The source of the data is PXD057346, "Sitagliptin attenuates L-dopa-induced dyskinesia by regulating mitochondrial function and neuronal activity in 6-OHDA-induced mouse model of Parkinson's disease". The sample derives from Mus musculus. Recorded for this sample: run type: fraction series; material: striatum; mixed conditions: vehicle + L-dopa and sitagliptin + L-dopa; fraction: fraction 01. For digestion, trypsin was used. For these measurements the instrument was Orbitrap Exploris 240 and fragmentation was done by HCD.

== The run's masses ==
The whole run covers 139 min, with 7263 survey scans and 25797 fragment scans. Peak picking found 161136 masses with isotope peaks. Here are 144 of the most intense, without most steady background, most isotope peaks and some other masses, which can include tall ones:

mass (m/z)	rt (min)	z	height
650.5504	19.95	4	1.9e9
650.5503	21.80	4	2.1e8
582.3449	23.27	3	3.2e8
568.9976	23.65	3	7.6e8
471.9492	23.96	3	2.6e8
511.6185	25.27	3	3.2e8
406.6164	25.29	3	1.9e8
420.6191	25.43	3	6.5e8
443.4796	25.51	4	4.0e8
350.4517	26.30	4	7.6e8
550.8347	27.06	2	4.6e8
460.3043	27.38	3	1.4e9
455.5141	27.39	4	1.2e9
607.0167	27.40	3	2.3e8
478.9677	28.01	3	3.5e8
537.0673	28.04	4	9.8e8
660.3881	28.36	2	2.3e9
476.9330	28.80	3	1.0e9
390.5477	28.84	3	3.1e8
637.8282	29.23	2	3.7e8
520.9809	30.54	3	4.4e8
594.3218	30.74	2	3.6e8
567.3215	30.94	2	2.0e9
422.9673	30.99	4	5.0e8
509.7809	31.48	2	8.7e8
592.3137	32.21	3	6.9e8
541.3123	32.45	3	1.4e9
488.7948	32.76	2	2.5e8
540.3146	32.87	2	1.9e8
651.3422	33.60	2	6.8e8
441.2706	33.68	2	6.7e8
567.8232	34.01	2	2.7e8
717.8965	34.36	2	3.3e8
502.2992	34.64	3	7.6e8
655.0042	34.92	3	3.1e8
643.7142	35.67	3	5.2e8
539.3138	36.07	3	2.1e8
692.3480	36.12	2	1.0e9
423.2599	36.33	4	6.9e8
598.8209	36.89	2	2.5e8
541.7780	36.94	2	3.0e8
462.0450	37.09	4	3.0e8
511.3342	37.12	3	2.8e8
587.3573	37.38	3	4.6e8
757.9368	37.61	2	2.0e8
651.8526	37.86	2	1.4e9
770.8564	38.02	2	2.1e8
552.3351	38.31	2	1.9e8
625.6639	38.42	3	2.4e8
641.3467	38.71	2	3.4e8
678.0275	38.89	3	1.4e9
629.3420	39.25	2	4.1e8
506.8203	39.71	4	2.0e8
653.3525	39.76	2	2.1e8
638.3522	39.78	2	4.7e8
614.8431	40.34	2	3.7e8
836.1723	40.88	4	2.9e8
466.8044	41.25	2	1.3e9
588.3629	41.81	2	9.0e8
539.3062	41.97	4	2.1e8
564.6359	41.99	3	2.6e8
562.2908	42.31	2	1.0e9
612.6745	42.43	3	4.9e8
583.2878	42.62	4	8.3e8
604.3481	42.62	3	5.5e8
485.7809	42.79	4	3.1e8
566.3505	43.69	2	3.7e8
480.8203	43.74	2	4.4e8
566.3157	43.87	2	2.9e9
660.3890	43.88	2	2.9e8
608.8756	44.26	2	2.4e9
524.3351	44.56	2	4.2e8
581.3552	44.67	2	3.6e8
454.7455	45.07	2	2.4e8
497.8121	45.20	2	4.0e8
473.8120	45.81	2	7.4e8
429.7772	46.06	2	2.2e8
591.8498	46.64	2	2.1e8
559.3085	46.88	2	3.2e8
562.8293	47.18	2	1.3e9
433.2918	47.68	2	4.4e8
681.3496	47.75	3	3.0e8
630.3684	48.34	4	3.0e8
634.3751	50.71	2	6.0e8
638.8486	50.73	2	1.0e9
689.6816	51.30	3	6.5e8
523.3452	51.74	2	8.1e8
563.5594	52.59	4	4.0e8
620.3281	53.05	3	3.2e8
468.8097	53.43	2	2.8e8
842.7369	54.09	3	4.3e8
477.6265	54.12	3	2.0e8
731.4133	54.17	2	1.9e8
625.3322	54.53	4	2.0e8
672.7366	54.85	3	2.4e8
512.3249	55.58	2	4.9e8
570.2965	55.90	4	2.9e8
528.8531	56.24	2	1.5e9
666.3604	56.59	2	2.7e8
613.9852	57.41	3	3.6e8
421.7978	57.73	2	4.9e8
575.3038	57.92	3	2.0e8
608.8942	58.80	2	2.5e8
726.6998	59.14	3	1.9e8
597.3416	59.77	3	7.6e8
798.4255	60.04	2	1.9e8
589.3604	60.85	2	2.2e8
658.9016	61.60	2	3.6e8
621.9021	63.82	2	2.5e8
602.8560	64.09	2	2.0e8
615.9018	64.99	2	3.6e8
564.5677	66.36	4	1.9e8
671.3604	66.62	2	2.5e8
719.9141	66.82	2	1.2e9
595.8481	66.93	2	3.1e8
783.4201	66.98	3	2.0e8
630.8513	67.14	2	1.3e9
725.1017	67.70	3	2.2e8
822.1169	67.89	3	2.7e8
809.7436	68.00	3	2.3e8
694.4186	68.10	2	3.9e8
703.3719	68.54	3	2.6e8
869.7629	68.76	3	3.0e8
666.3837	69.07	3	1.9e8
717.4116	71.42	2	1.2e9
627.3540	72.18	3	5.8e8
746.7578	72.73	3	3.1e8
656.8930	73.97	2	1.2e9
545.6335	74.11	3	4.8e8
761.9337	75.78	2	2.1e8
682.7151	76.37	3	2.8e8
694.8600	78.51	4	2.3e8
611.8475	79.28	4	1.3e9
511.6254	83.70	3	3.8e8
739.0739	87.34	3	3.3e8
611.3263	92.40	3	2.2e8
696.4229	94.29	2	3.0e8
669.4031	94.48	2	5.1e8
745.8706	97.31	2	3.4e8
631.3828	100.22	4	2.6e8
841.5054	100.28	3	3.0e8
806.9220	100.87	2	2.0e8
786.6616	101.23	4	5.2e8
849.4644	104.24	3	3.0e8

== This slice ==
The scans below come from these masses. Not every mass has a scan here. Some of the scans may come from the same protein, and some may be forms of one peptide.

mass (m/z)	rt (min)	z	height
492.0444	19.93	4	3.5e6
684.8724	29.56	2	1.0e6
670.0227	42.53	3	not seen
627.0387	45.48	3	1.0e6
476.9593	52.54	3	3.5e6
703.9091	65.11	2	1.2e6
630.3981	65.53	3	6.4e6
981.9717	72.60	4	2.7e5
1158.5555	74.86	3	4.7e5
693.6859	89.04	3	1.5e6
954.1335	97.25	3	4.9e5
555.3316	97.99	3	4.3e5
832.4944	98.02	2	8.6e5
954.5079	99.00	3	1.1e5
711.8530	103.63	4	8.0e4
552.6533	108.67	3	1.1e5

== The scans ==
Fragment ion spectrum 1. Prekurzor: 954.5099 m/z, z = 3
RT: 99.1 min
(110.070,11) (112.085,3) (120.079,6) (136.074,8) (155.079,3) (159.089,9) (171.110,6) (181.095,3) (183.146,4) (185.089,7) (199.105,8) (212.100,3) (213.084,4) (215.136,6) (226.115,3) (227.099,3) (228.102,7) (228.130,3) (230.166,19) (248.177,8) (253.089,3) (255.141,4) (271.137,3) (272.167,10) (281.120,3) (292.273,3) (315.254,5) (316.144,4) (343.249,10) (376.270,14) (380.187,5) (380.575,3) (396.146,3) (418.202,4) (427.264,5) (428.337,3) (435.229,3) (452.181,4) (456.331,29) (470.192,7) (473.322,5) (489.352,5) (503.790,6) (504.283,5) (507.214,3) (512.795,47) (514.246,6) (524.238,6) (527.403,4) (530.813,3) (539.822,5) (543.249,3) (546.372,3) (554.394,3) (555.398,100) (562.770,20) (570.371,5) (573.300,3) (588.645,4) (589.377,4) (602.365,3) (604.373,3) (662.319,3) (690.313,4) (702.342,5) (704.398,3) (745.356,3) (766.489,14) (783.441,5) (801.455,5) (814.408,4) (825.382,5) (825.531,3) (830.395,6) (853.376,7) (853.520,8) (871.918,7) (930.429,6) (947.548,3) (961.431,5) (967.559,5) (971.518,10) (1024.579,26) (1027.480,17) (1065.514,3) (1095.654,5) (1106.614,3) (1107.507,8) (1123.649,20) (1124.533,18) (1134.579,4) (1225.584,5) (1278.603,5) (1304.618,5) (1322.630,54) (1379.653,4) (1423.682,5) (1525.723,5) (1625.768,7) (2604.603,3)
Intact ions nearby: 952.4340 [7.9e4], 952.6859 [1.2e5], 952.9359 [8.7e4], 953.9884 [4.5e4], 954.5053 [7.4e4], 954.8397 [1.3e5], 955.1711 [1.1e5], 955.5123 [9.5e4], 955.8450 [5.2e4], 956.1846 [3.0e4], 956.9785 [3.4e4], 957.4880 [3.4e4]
Best hit: (+229.16)-LIVPNSNGVITTTPTPPGQYFYPR (0.99)
What each peak is:
imm(R-NH3): 112.085
imm(F): 120.079
imm(Y): 136.074
internal-PG: 155.079
internal-TP-CO: 171.110
internal-TP-H2O: 181.095
internal-TP: 199.105
internal-PN: 212.100
internal-IT: 215.136
cleaved tag: 230.166
y2-NH3: 255.141
internal-NGV: 271.137
y2: 272.167
a1: 315.254
b1: 343.249
internal-PPGQ: 380.187
y3-NH3: 418.202
a2: 428.337
y3: 435.229
b2: 456.331
internal-PNSNG: 470.192
y8^2: 514.246
a3: 527.403
internal-PPGQY: 543.249
b3: 555.398
y9^2: 562.770
internal-PPGQYF: 690.313
y5: 745.356
b5: 766.489
a6: 825.531
b6: 853.520
y7: 930.429
b7: 967.559
b8: 1024.579
y8: 1027.480
a9: 1095.654
b9-NH3: 1106.614
y9-NH3: 1107.507
b9: 1123.649
y9: 1124.533
y10: 1225.584
y11-H2O: 1304.618
y11: 1322.630
y12: 1423.682
y14: 1625.768

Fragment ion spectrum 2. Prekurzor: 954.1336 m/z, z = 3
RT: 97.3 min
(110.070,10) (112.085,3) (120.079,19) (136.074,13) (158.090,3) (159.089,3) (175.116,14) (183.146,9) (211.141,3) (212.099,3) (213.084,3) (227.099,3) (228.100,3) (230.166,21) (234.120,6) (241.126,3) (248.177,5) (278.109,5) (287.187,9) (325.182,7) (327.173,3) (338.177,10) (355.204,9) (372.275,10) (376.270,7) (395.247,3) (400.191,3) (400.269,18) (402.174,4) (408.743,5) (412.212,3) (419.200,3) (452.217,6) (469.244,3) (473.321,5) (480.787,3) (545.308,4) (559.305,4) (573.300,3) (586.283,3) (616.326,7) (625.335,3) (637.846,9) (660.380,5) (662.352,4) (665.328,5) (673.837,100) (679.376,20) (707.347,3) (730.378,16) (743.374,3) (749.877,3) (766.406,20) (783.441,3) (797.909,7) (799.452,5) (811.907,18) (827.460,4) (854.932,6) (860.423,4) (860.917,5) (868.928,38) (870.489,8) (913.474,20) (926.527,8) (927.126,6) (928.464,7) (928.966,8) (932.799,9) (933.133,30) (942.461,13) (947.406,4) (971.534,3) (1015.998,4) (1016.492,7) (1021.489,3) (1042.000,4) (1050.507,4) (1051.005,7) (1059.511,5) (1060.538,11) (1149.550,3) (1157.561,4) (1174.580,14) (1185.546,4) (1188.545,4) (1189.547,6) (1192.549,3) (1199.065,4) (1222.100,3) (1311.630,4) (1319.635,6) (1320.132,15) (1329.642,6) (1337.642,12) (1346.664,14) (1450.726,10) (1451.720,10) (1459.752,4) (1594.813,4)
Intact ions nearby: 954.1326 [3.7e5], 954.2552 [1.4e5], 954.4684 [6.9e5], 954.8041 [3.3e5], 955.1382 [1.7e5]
Best hit: (+229.16)-GLPYRATENDIYNFFSPLNPM(+15.99)R (0.99)
What each peak is:
imm(R-NH3): 112.085
imm(F): 120.079
imm(Y): 136.074
y1-NH3: 158.090
y1: 175.116
internal-LP-CO: 183.146
internal-LP: 211.141
internal-NP: 212.099
cleaved tag: 230.166
internal-YN: 278.109
b1: 287.187
internal-PLN: 325.182
y3-CH4SO: 355.204
a2: 372.275
b2: 400.269
y3-NH3: 402.174
b5^2: 408.743
internal-SPLN: 412.212
y3: 419.200
y4-CH4SO: 469.244
b8^2: 559.305
b9^2: 616.326
b4: 660.380
b10-NH3^2: 665.328
b10^2: 673.837
y6-CH4SO: 679.376
b11^2: 730.378
y6: 743.374
y7-CH4SO: 766.406
b5-NH3: 799.452
b12^2: 811.907
b13-NH3^2: 860.423
b13-NH3^2 iso1: 860.917
b13^2: 868.928
b6-NH3: 870.489
y8-CH4SO: 913.474
parent-CH4SO^3: 932.799
b14^2: 942.461
b7-NH3: 971.534
b15^2: 1015.998
b15^2 iso1: 1016.492
b16-H2O^2: 1050.507
b16-NH3^2: 1051.005
b16^2: 1059.511
y9-CH4SO: 1060.538
y10-CH4SO: 1174.580
b10-NH3: 1329.642
y11-CH4SO: 1337.642
b10: 1346.664
y12-CH4SO: 1450.726
y12-CH4SO iso1: 1451.720
b11: 1459.752

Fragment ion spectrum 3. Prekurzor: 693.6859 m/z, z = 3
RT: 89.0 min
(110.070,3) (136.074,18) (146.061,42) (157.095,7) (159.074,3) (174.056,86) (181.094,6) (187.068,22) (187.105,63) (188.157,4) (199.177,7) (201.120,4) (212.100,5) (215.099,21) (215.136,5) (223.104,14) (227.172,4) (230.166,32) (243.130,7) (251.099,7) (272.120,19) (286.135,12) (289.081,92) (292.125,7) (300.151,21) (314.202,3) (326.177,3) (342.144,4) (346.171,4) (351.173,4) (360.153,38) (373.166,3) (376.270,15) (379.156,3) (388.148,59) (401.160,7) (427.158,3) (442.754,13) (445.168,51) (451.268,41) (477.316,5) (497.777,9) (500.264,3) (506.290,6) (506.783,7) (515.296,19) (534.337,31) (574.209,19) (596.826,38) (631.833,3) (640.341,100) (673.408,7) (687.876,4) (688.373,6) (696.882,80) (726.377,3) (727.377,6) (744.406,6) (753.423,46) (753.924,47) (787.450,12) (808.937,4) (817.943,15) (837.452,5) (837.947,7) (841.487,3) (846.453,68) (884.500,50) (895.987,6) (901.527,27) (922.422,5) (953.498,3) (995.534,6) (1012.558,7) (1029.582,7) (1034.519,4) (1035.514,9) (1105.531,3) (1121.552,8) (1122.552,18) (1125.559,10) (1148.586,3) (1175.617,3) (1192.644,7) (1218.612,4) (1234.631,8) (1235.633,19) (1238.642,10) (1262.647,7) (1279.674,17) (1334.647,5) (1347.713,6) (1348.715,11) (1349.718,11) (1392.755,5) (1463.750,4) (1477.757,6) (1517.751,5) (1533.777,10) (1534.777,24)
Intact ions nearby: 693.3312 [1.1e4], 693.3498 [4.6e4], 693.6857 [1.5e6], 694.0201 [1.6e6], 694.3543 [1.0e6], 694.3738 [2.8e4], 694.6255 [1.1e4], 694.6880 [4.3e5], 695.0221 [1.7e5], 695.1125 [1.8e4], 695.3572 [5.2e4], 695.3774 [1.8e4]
Best hit: (+42.01)-MDVGELLSYQPNRGTK(+229.16) (0.99)
What each peak is:
imm(Y): 136.074
a1: 146.061
internal-VG: 157.095
internal-GT: 159.074
b1: 174.056
internal-GE: 187.068
internal-DV-CO: 187.105
internal-LL-CO: 199.177
internal-LS: 201.120
internal-PN: 212.100
internal-DV: 215.099
internal-EL-CO: 215.136
internal-SY-CO: 223.104
internal-LL: 227.172
cleaved tag: 230.166
internal-EL: 243.130
internal-SY: 251.099
internal-DVG: 272.120
internal-VGE: 286.135
b2: 289.081
internal-YQ: 292.125
internal-GEL: 300.151
internal-LLS: 314.202
a3: 360.153
y1: 376.270
internal-SYQ: 379.156
b3: 388.148
internal-DVGE: 401.160
b4-H2O: 427.158
y6-NH3^2: 442.754
b4: 445.168
y6^2: 451.268
y2: 477.316
y7-H2O^2: 506.290
y7-NH3^2: 506.783
y7^2: 515.296
y3: 534.337
b5: 574.209
y8^2: 596.826
y9-NH3^2: 631.833
y9^2: 640.341
y4-NH3: 673.408
y10-H2O^2: 687.876
y10-NH3^2: 688.373
y10^2: 696.882
y11^2: 753.423
y11^2 iso1: 753.924
y5-NH3: 787.450
y12-H2O^2: 808.937
y12^2: 817.943
y13-H2O^2: 837.452
y13-NH3^2: 837.947
y13^2: 846.453
y6-NH3: 884.500
y14^2: 895.987
y6: 901.527
y15^2: 953.498
y7-NH3: 1012.558
y7: 1029.582
y8-NH3: 1175.617
y8: 1192.644
y9-NH3: 1262.647
y9: 1279.674
y10: 1392.755

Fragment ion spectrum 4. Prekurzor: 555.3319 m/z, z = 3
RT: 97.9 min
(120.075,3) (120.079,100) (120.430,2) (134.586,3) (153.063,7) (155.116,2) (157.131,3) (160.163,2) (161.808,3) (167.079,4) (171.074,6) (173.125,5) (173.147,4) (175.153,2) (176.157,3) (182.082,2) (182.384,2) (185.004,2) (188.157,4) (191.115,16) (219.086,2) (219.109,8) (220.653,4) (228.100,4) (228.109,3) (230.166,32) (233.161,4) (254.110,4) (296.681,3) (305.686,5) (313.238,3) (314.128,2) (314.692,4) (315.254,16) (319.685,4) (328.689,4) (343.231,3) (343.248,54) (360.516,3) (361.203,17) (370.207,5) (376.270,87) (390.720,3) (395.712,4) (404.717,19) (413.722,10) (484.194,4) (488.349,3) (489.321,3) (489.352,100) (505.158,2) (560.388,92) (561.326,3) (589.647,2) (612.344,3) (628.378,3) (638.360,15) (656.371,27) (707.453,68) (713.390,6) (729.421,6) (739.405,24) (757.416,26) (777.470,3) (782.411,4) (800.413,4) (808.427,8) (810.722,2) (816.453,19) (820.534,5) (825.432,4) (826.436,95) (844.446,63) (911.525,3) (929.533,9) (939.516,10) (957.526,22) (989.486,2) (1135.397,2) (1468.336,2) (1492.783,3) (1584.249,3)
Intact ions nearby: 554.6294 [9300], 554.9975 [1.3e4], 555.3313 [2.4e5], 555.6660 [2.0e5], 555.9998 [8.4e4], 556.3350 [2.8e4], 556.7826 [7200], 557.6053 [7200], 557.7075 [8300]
Best hit: (+229.16)-LPDTTSIFALK(+229.16) (0.99)
What each peak is:
imm(F): 120.079
internal-FA-CO: 191.115
internal-FA: 219.109
cleaved tag: 230.166
internal-PDT: 314.128
a1: 315.254
b1: 343.248
y1: 376.270
y2: 489.352
y3: 560.388
a4: 628.378
b4-H2O: 638.360
b4: 656.371
y4: 707.453
a5: 729.421
b5-H2O: 739.405
b5: 757.416
a6: 816.453
y5: 820.534
b6-H2O: 826.436
b6: 844.446
a7: 929.533
b7-H2O: 939.516
b7: 957.526

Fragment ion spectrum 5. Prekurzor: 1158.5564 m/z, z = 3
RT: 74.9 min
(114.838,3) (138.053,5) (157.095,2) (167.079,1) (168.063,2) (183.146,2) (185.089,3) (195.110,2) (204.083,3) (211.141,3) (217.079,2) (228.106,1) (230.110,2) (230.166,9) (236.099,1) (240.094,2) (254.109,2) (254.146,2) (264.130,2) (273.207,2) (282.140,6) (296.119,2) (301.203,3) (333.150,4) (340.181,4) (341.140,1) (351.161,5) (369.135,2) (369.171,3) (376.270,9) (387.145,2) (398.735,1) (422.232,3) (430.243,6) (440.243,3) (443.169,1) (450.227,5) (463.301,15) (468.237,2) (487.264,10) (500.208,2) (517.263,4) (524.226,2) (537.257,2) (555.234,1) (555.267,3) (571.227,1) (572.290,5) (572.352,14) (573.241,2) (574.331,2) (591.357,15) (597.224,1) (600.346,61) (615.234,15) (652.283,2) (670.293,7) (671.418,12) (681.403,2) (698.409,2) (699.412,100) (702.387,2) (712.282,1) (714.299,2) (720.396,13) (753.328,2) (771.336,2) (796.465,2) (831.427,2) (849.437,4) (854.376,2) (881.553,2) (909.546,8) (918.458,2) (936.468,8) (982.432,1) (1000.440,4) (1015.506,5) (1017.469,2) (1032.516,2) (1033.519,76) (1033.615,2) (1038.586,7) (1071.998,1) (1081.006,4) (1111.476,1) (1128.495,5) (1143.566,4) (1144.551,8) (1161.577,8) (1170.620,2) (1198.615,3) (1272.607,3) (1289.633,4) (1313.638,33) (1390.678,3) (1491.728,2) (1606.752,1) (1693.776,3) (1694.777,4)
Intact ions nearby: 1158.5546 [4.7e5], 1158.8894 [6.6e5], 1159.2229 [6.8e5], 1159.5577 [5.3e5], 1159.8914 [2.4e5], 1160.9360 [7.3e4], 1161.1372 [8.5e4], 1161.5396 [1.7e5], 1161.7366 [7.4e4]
Best hit: (+229.16)-AEGLVPLEC(+57.02)DPPSSVSDTTQQPSEEQSK(+229.16) (0.99)
What each peak is:
internal-PS-CO: 157.095
internal-PS-H2O: 167.079
internal-PL-CO: 183.146
internal-PS: 185.089
internal-PP: 195.110
internal-PL: 211.141
internal-DT: 217.079
internal-TQ: 230.110
cleaved tag: 230.166
internal-PPS-H2O: 264.130
a1: 273.207
internal-PPS: 282.140
b1: 301.203
internal-PLE: 340.181
internal-EEQ-H2O: 369.135
internal-PPSS: 369.171
y1: 376.270
internal-EEQ: 387.145
b2: 430.243
internal-PSEE: 443.169
y2: 463.301
internal-PPSSV: 468.237
b3: 487.264
internal-PLEC(+57.02): 500.208
y7^2: 517.263
internal-PPSSVS: 555.267
internal-PSEEQ: 571.227
y8-H2O^2: 572.290
a4: 572.352
internal-PSSVSD: 573.241
y3-NH3: 574.331
y3: 591.357
b4: 600.346
internal-PLEC(+57.02)D: 615.234
a5: 671.418
b5-H2O: 681.403
b5: 699.412
y4-H2O: 702.387
internal-PLEC(+57.02)DP: 712.282
y4: 720.396
b6: 796.465
y5-H2O: 831.427
y5: 849.437
a7: 881.553
b7: 909.546
y6-H2O: 918.458
y6: 936.468
y7-H2O: 1015.506
y7: 1033.519
b8: 1038.586
y18-H2O^2: 1071.998
y18^2: 1081.006
y8-H2O: 1143.566
y8-NH3: 1144.551
y8: 1161.577
a9: 1170.620
b9: 1198.615
y9-NH3: 1272.607
y9: 1289.633
b10: 1313.638
y10: 1390.678
y11: 1491.728
y12: 1606.752
y13: 1693.776
y13 iso1: 1694.777

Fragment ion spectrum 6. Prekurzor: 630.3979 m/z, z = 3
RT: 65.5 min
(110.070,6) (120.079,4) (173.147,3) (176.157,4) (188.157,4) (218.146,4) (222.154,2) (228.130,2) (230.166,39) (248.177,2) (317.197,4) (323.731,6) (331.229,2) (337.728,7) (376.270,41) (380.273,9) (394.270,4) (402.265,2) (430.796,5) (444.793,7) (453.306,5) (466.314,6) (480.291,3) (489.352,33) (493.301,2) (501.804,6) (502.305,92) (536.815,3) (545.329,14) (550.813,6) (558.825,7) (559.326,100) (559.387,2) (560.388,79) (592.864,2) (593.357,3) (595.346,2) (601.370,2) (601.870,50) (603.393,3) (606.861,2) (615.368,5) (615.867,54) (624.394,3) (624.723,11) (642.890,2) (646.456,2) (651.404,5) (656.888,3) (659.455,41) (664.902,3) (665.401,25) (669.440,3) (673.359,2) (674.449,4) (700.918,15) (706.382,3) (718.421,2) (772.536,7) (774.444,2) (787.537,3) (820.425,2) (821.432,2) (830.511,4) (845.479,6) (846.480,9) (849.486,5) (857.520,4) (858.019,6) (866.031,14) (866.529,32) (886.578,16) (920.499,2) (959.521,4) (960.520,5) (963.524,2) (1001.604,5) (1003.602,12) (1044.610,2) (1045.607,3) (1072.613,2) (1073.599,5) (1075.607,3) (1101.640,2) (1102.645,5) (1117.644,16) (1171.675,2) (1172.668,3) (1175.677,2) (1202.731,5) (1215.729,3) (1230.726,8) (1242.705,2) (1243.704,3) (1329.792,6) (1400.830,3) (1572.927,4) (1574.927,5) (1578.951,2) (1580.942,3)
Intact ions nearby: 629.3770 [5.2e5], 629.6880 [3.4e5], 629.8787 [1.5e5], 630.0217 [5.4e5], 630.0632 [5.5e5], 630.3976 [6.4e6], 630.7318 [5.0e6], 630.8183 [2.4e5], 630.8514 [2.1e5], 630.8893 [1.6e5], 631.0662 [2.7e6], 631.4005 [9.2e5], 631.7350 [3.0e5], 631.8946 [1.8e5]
Best hit: (+229.16)-SK(+229.16)LTDNLVALK(+229.16) (0.99)
What each peak is:
internal-NL: 228.130
cleaved tag: 230.166
b1: 317.197
b2^2: 337.728
y1: 376.270
b3^2: 394.270
b4^2: 444.793
y2: 489.352
b5-H2O^2: 493.301
b5^2: 502.305
b6-NH3^2: 550.813
b6^2: 559.326
y3: 560.388
b7-H2O^2: 606.861
b7^2: 615.867
parent-H2O^3: 624.394
parent-NH3^3: 624.723
a2: 646.456
b8-NH3^2: 656.888
y4: 659.455
b8^2: 665.401
b2: 674.449
b9^2: 700.918
y5: 772.536
b3: 787.537
y6: 886.578
y7: 1001.604
b5: 1003.602
y8: 1102.645
b6: 1117.644
a7: 1202.731
y9: 1215.729
b7: 1230.726
b8: 1329.792
b9: 1400.830

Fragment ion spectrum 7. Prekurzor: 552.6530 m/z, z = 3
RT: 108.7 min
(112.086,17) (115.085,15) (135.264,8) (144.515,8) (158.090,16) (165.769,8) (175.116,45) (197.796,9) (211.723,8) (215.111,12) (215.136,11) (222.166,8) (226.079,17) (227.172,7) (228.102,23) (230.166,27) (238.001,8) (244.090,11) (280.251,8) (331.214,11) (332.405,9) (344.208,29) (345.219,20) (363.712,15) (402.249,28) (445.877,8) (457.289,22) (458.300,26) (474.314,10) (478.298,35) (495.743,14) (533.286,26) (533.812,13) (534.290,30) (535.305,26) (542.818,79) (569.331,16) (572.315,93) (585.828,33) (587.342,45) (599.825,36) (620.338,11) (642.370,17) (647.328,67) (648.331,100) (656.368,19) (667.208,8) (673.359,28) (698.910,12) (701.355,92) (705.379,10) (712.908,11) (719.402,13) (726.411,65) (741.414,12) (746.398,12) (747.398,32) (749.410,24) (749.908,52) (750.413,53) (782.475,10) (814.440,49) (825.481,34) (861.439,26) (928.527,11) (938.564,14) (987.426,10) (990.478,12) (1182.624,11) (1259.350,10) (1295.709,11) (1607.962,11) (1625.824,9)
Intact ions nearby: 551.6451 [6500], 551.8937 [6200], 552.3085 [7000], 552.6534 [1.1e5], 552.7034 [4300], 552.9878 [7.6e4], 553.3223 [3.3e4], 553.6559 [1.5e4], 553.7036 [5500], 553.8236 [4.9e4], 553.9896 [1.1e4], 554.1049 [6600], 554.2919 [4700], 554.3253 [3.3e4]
Best hit: (+229.16)-NLDELVREILGR (0.99)
What each peak is:
imm(R-NH3): 112.086
y1-NH3: 158.090
y1: 175.116
y2-NH3: 215.111
internal-IL: 227.172
cleaved tag: 230.166
b1: 344.208
y3: 345.219
y6-NH3^2: 363.712
b2: 457.289
y4: 458.300
y8^2: 478.298
y9-H2O^2: 533.812
b7^2: 535.305
y9^2: 542.818
y5-H2O: 569.331
b3: 572.315
y5: 587.342
b8^2: 599.825
b9^2: 656.368
a4: 673.359
b4: 701.355
b10^2: 712.908
y6-NH3: 726.411
b11^2: 741.414
b5: 814.440
y7-NH3: 825.481
y8-NH3: 938.564
y10-NH3: 1182.624
y11-NH3: 1295.709

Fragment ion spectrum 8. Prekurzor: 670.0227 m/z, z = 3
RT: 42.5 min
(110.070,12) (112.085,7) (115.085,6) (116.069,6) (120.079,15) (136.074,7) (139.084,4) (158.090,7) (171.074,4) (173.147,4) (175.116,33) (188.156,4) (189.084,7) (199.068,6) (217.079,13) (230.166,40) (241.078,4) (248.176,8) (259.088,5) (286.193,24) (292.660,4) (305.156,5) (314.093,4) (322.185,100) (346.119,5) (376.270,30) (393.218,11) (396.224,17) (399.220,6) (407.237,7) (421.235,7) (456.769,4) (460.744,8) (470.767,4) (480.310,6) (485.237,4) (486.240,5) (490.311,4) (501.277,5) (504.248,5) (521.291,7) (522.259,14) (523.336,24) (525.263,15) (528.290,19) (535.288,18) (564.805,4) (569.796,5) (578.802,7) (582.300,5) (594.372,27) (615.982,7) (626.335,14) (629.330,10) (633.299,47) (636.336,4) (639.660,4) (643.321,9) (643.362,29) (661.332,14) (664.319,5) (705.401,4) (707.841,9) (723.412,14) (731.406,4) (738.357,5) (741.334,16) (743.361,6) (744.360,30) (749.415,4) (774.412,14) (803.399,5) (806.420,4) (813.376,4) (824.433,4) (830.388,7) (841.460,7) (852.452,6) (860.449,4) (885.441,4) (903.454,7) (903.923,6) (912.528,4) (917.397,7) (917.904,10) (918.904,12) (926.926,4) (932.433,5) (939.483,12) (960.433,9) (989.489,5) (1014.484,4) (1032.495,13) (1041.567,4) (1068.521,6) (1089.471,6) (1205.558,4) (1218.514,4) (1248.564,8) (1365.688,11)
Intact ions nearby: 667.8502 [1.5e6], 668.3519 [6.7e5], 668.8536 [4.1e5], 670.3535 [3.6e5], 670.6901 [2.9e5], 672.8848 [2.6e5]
Best hit: (+229.16)-ARADPTVESEEAFK(+229.16) (0.99)
What each peak is:
imm(R-NH3): 112.085
imm(F): 120.079
cleaved tag: 230.166
b4^2: 322.185
internal-ESE: 346.119
y1: 376.270
b6^2: 421.235
b7^2: 470.767
y2: 523.336
b8^2: 535.288
b9-H2O^2: 569.796
b9^2: 578.802
y3: 594.372
b4-NH3: 626.335
b10^2: 643.321
b4: 643.362
y4-H2O: 705.401
b11^2: 707.841
y4: 723.412
b12^2: 743.361
b6-NH3: 824.433
b6: 841.460
y5: 852.452
y6: 939.483
y7: 1068.521
y10: 1365.688

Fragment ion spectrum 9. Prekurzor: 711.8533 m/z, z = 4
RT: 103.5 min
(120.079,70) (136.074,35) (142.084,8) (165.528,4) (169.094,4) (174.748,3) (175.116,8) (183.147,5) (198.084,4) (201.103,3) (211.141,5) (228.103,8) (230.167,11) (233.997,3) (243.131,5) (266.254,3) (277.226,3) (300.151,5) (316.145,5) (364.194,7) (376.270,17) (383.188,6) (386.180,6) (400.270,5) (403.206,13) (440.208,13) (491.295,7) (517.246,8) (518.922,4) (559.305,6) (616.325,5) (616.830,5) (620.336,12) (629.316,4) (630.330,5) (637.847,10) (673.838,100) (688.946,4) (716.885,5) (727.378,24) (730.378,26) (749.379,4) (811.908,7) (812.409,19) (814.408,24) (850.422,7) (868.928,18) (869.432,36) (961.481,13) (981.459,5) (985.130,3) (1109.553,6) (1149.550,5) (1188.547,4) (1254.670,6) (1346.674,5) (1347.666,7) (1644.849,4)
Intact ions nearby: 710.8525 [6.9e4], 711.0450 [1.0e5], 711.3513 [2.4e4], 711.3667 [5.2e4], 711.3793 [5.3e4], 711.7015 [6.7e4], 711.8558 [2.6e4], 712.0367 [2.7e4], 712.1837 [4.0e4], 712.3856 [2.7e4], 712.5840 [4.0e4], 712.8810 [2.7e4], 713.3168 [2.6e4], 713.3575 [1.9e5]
Against scan 2, the neutral mass is about 15.99 Da lighter. Shared peaks include scan 2's b8^2, b9^2, b10, b10^2, b11^2, b12^2, b13^2 and y1. Moved by the same mass: scan 2's y3 to 403.206, y6 to 727.378.
Best hit: (+229.16)-GLPYRATENDIYNFFSPLNPMR (0.99)
What each peak is:
imm(F): 120.079
imm(Y): 136.074
y1: 175.116
internal-LP-CO: 183.147
internal-LP: 211.141
cleaved tag: 230.167
y6^2: 364.194
y3-NH3: 386.180
b2: 400.270
y3: 403.206
y4: 517.246
b8^2: 559.305
b9^2: 616.325
b9^2 iso1: 616.830
y5: 630.330
b10^2: 673.838
y6: 727.378
b11^2: 730.378
b12^2: 811.908
y7: 814.408
b13^2: 868.928
b13^2 iso1: 869.432
y8: 961.481
b10: 1346.674
b10 iso1: 1347.666

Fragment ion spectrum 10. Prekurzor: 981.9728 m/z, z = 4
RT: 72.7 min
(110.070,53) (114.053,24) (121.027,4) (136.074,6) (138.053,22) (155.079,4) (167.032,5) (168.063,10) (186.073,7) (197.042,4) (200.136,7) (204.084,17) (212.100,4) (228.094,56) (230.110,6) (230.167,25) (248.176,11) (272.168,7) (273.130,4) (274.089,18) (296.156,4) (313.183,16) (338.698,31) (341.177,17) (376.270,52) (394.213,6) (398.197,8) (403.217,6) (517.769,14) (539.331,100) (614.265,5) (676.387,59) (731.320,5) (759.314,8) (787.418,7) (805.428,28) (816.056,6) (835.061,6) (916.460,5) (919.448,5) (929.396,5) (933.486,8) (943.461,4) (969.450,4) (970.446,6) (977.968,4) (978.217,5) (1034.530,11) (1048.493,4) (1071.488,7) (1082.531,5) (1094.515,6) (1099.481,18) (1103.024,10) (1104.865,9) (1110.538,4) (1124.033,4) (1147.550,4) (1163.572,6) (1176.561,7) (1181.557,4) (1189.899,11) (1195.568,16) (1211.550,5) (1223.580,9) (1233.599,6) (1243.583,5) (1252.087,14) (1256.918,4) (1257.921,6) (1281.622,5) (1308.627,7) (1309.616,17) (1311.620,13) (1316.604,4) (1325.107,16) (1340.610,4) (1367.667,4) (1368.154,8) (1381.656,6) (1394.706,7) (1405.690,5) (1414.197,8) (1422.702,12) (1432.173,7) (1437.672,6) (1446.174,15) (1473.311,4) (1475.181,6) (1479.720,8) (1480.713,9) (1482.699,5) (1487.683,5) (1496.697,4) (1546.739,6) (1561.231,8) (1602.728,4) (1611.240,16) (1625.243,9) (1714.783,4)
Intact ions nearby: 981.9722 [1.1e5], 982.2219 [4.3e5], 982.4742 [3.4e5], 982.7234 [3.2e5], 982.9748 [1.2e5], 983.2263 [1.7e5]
Best hit: (+42.01)-ANLGSEAEREPLLGPGSPGSREWSEIETQEHYK(+229.16) (0.99)
What each peak is:
imm(H): 110.070
b1: 114.053
imm(Y): 136.074
internal-GP: 155.079
internal-GPG: 212.100
b2: 228.094
internal-TQ: 230.110
cleaved tag: 230.167
a3: 313.183
y3^2: 338.698
b3: 341.177
y1: 376.270
y4-H2O^2: 394.213
b4: 398.197
y4^2: 403.217
y6^2: 517.769
y2: 539.331
b6: 614.265
y3: 676.387
y4-H2O: 787.418
y4: 805.428
y19^3: 816.056
y20^3: 835.061
y5-NH3: 916.460
y5: 933.486
b9: 970.446
y6: 1034.530
a10: 1071.488
y16-NH3^2: 1094.515
b10: 1099.481
y16^2: 1103.024
b22^2: 1124.033
y28^3: 1147.550
y7: 1163.572
y29^3: 1176.561
y30^3: 1195.568
y19^2: 1223.580
y20-NH3^2: 1243.583
y20^2: 1252.087
a12: 1281.622
y21^2: 1308.627
b12: 1309.616
b25-NH3^2: 1316.604
b25^2: 1325.107
b26^2: 1381.656
a13: 1394.706
y9: 1405.690
b13: 1422.702
b27^2: 1446.174
b14: 1479.720
b14 iso1: 1480.713
b28-H2O^2: 1487.683
b28^2: 1496.697
b30^2: 1625.243

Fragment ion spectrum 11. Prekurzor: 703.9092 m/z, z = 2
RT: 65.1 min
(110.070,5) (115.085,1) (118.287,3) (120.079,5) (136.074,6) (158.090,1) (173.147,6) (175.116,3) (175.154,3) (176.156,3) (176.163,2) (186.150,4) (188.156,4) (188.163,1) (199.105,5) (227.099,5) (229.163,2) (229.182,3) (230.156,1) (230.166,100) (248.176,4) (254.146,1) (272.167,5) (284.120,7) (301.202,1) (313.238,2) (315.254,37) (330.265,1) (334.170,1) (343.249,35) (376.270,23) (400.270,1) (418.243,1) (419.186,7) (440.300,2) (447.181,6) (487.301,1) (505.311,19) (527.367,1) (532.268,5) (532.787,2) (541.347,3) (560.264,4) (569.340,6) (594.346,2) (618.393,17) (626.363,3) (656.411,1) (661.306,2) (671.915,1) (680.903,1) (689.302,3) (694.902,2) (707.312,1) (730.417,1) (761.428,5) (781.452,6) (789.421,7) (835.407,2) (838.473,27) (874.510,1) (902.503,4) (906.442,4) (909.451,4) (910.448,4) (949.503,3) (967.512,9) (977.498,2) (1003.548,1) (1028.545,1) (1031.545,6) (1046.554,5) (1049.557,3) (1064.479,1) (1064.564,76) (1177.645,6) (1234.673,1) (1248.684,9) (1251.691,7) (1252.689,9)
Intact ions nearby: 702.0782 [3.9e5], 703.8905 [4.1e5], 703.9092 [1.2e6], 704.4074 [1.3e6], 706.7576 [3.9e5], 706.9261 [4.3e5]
Best hit: (+229.16)-LPEGYLEK(+229.16) (0.99)
What each peak is:
imm(Y): 136.074
internal-PE-CO: 199.105
internal-PE: 227.099
cleaved tag: 230.166
internal-PEG: 284.120
a1: 315.254
internal-GYL: 334.170
b1: 343.249
y1: 376.270
b2: 440.300
internal-PEGY: 447.181
y2-H2O: 487.301
y2: 505.311
y7^2: 532.787
a3: 541.347
internal-PEGYL: 560.264
b3: 569.340
y3: 618.393
b4: 626.363
internal-PEGYLE: 689.302
parent-H2O^2: 694.902
a5: 761.428
y4: 781.452
b5: 789.421
y5: 838.473
a6: 874.510
b6: 902.503
y6-H2O: 949.503
y6: 967.512
a7: 1003.548
b7: 1031.545
y7-H2O: 1046.554
y7: 1064.564

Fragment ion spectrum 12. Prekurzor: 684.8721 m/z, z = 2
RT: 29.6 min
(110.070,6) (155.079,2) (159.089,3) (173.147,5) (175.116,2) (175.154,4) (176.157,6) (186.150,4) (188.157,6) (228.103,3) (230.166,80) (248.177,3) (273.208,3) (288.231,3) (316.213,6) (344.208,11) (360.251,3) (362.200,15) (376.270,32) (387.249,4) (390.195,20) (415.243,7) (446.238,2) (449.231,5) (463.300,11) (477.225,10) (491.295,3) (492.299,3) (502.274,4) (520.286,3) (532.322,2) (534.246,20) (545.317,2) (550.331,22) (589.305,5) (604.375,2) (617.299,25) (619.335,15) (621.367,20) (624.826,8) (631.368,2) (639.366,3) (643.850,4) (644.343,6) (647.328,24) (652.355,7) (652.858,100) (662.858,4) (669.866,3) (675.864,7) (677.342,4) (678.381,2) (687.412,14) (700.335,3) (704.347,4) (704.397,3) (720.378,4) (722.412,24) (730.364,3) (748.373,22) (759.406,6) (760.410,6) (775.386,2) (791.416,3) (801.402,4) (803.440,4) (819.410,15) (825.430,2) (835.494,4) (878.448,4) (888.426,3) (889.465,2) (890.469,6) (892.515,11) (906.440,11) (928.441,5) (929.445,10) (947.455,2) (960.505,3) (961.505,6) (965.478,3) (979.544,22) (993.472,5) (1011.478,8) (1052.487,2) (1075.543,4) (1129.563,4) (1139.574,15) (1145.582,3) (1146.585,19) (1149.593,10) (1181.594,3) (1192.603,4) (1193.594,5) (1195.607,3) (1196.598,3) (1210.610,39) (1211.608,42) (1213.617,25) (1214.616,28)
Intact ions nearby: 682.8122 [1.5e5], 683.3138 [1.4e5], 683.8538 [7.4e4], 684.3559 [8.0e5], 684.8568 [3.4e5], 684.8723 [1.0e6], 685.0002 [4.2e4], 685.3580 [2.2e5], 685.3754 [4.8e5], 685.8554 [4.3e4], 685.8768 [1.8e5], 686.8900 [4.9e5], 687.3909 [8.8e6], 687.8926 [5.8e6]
Best hit: (+229.16)-C(+57.02)SGLTASSK(+229.16) (0.99)
What each peak is:
cleaved tag: 230.166
a1: 362.200
y1: 376.270
b1: 390.195
a2: 449.231
y2: 463.300
b2: 477.225
y3-H2O: 532.322
b3: 534.246
y3: 550.331
a4: 619.335
y4: 621.367
b4: 647.328
parent-H2O^2: 675.864
y5-H2O: 704.397
a5: 720.378
y5: 722.412
b5-H2O: 730.364
b5: 748.373
a6: 791.416
b6-H2O: 801.402
b6: 819.410
y6: 835.494
a7: 878.448
b7-H2O: 888.426
y7: 892.515
b7: 906.440
a8: 965.478
y8: 979.544
b8: 993.472

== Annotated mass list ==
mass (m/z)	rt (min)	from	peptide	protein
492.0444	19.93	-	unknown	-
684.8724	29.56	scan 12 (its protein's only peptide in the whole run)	(+229.16)-C(+57.02)SGLTASSK(+229.16)	Uncharacterized protein KIAA1143 homolog (Q8K039) (rests on one peptide)
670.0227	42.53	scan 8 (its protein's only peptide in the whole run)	(+229.16)-ARADPTVESEEAFK(+229.16)	Morf4l2 (rests on one peptide)
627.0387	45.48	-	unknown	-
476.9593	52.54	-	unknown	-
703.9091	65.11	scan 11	(+229.16)-LPEGYLEK(+229.16)	Cdk16
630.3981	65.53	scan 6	(+229.16)-SK(+229.16)LTDNLVALK(+229.16)	Cdk16
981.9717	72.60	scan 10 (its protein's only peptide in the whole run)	(+42.01)-ANLGSEAEREPLLGPGSPGSREWSEIETQEHYK(+229.16)	Mfsd8 (rests on one peptide)
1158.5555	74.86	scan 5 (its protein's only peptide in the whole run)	(+229.16)-AEGLVPLEC(+57.02)DPPSSVSDTTQQPSEEQSK(+229.16)	Zfand6 (rests on one peptide)
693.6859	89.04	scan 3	(+42.01)-MDVGELLSYQPNRGTK(+229.16)	Ctnnbl1
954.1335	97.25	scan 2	(+229.16)-GLPYRATENDIYNFFSPLNPM(+15.99)R	Hnrnph2
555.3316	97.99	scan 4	(+229.16)-LPDTTSIFALK(+229.16)	Cdk16
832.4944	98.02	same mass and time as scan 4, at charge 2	(+229.16)-LPDTTSIFALK(+229.16)	Cdk16
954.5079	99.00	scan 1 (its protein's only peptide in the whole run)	(+229.16)-LIVPNSNGVITTTPTPPGQYFYPR	Junb (rests on one peptide)
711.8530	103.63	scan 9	(+229.16)-GLPYRATENDIYNFFSPLNPMR	Hnrnph2
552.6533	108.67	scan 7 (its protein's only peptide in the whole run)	(+229.16)-NLDELVREILGR	Gas2l1 (rests on one peptide)

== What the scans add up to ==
- Scans 4, 6 and 11: 3 peptides of Cyclin-dependent kinase 16 (Cdk16, Q04735). These scans cover residues 126-133, 184-194 and 456-466 of its 496 residues.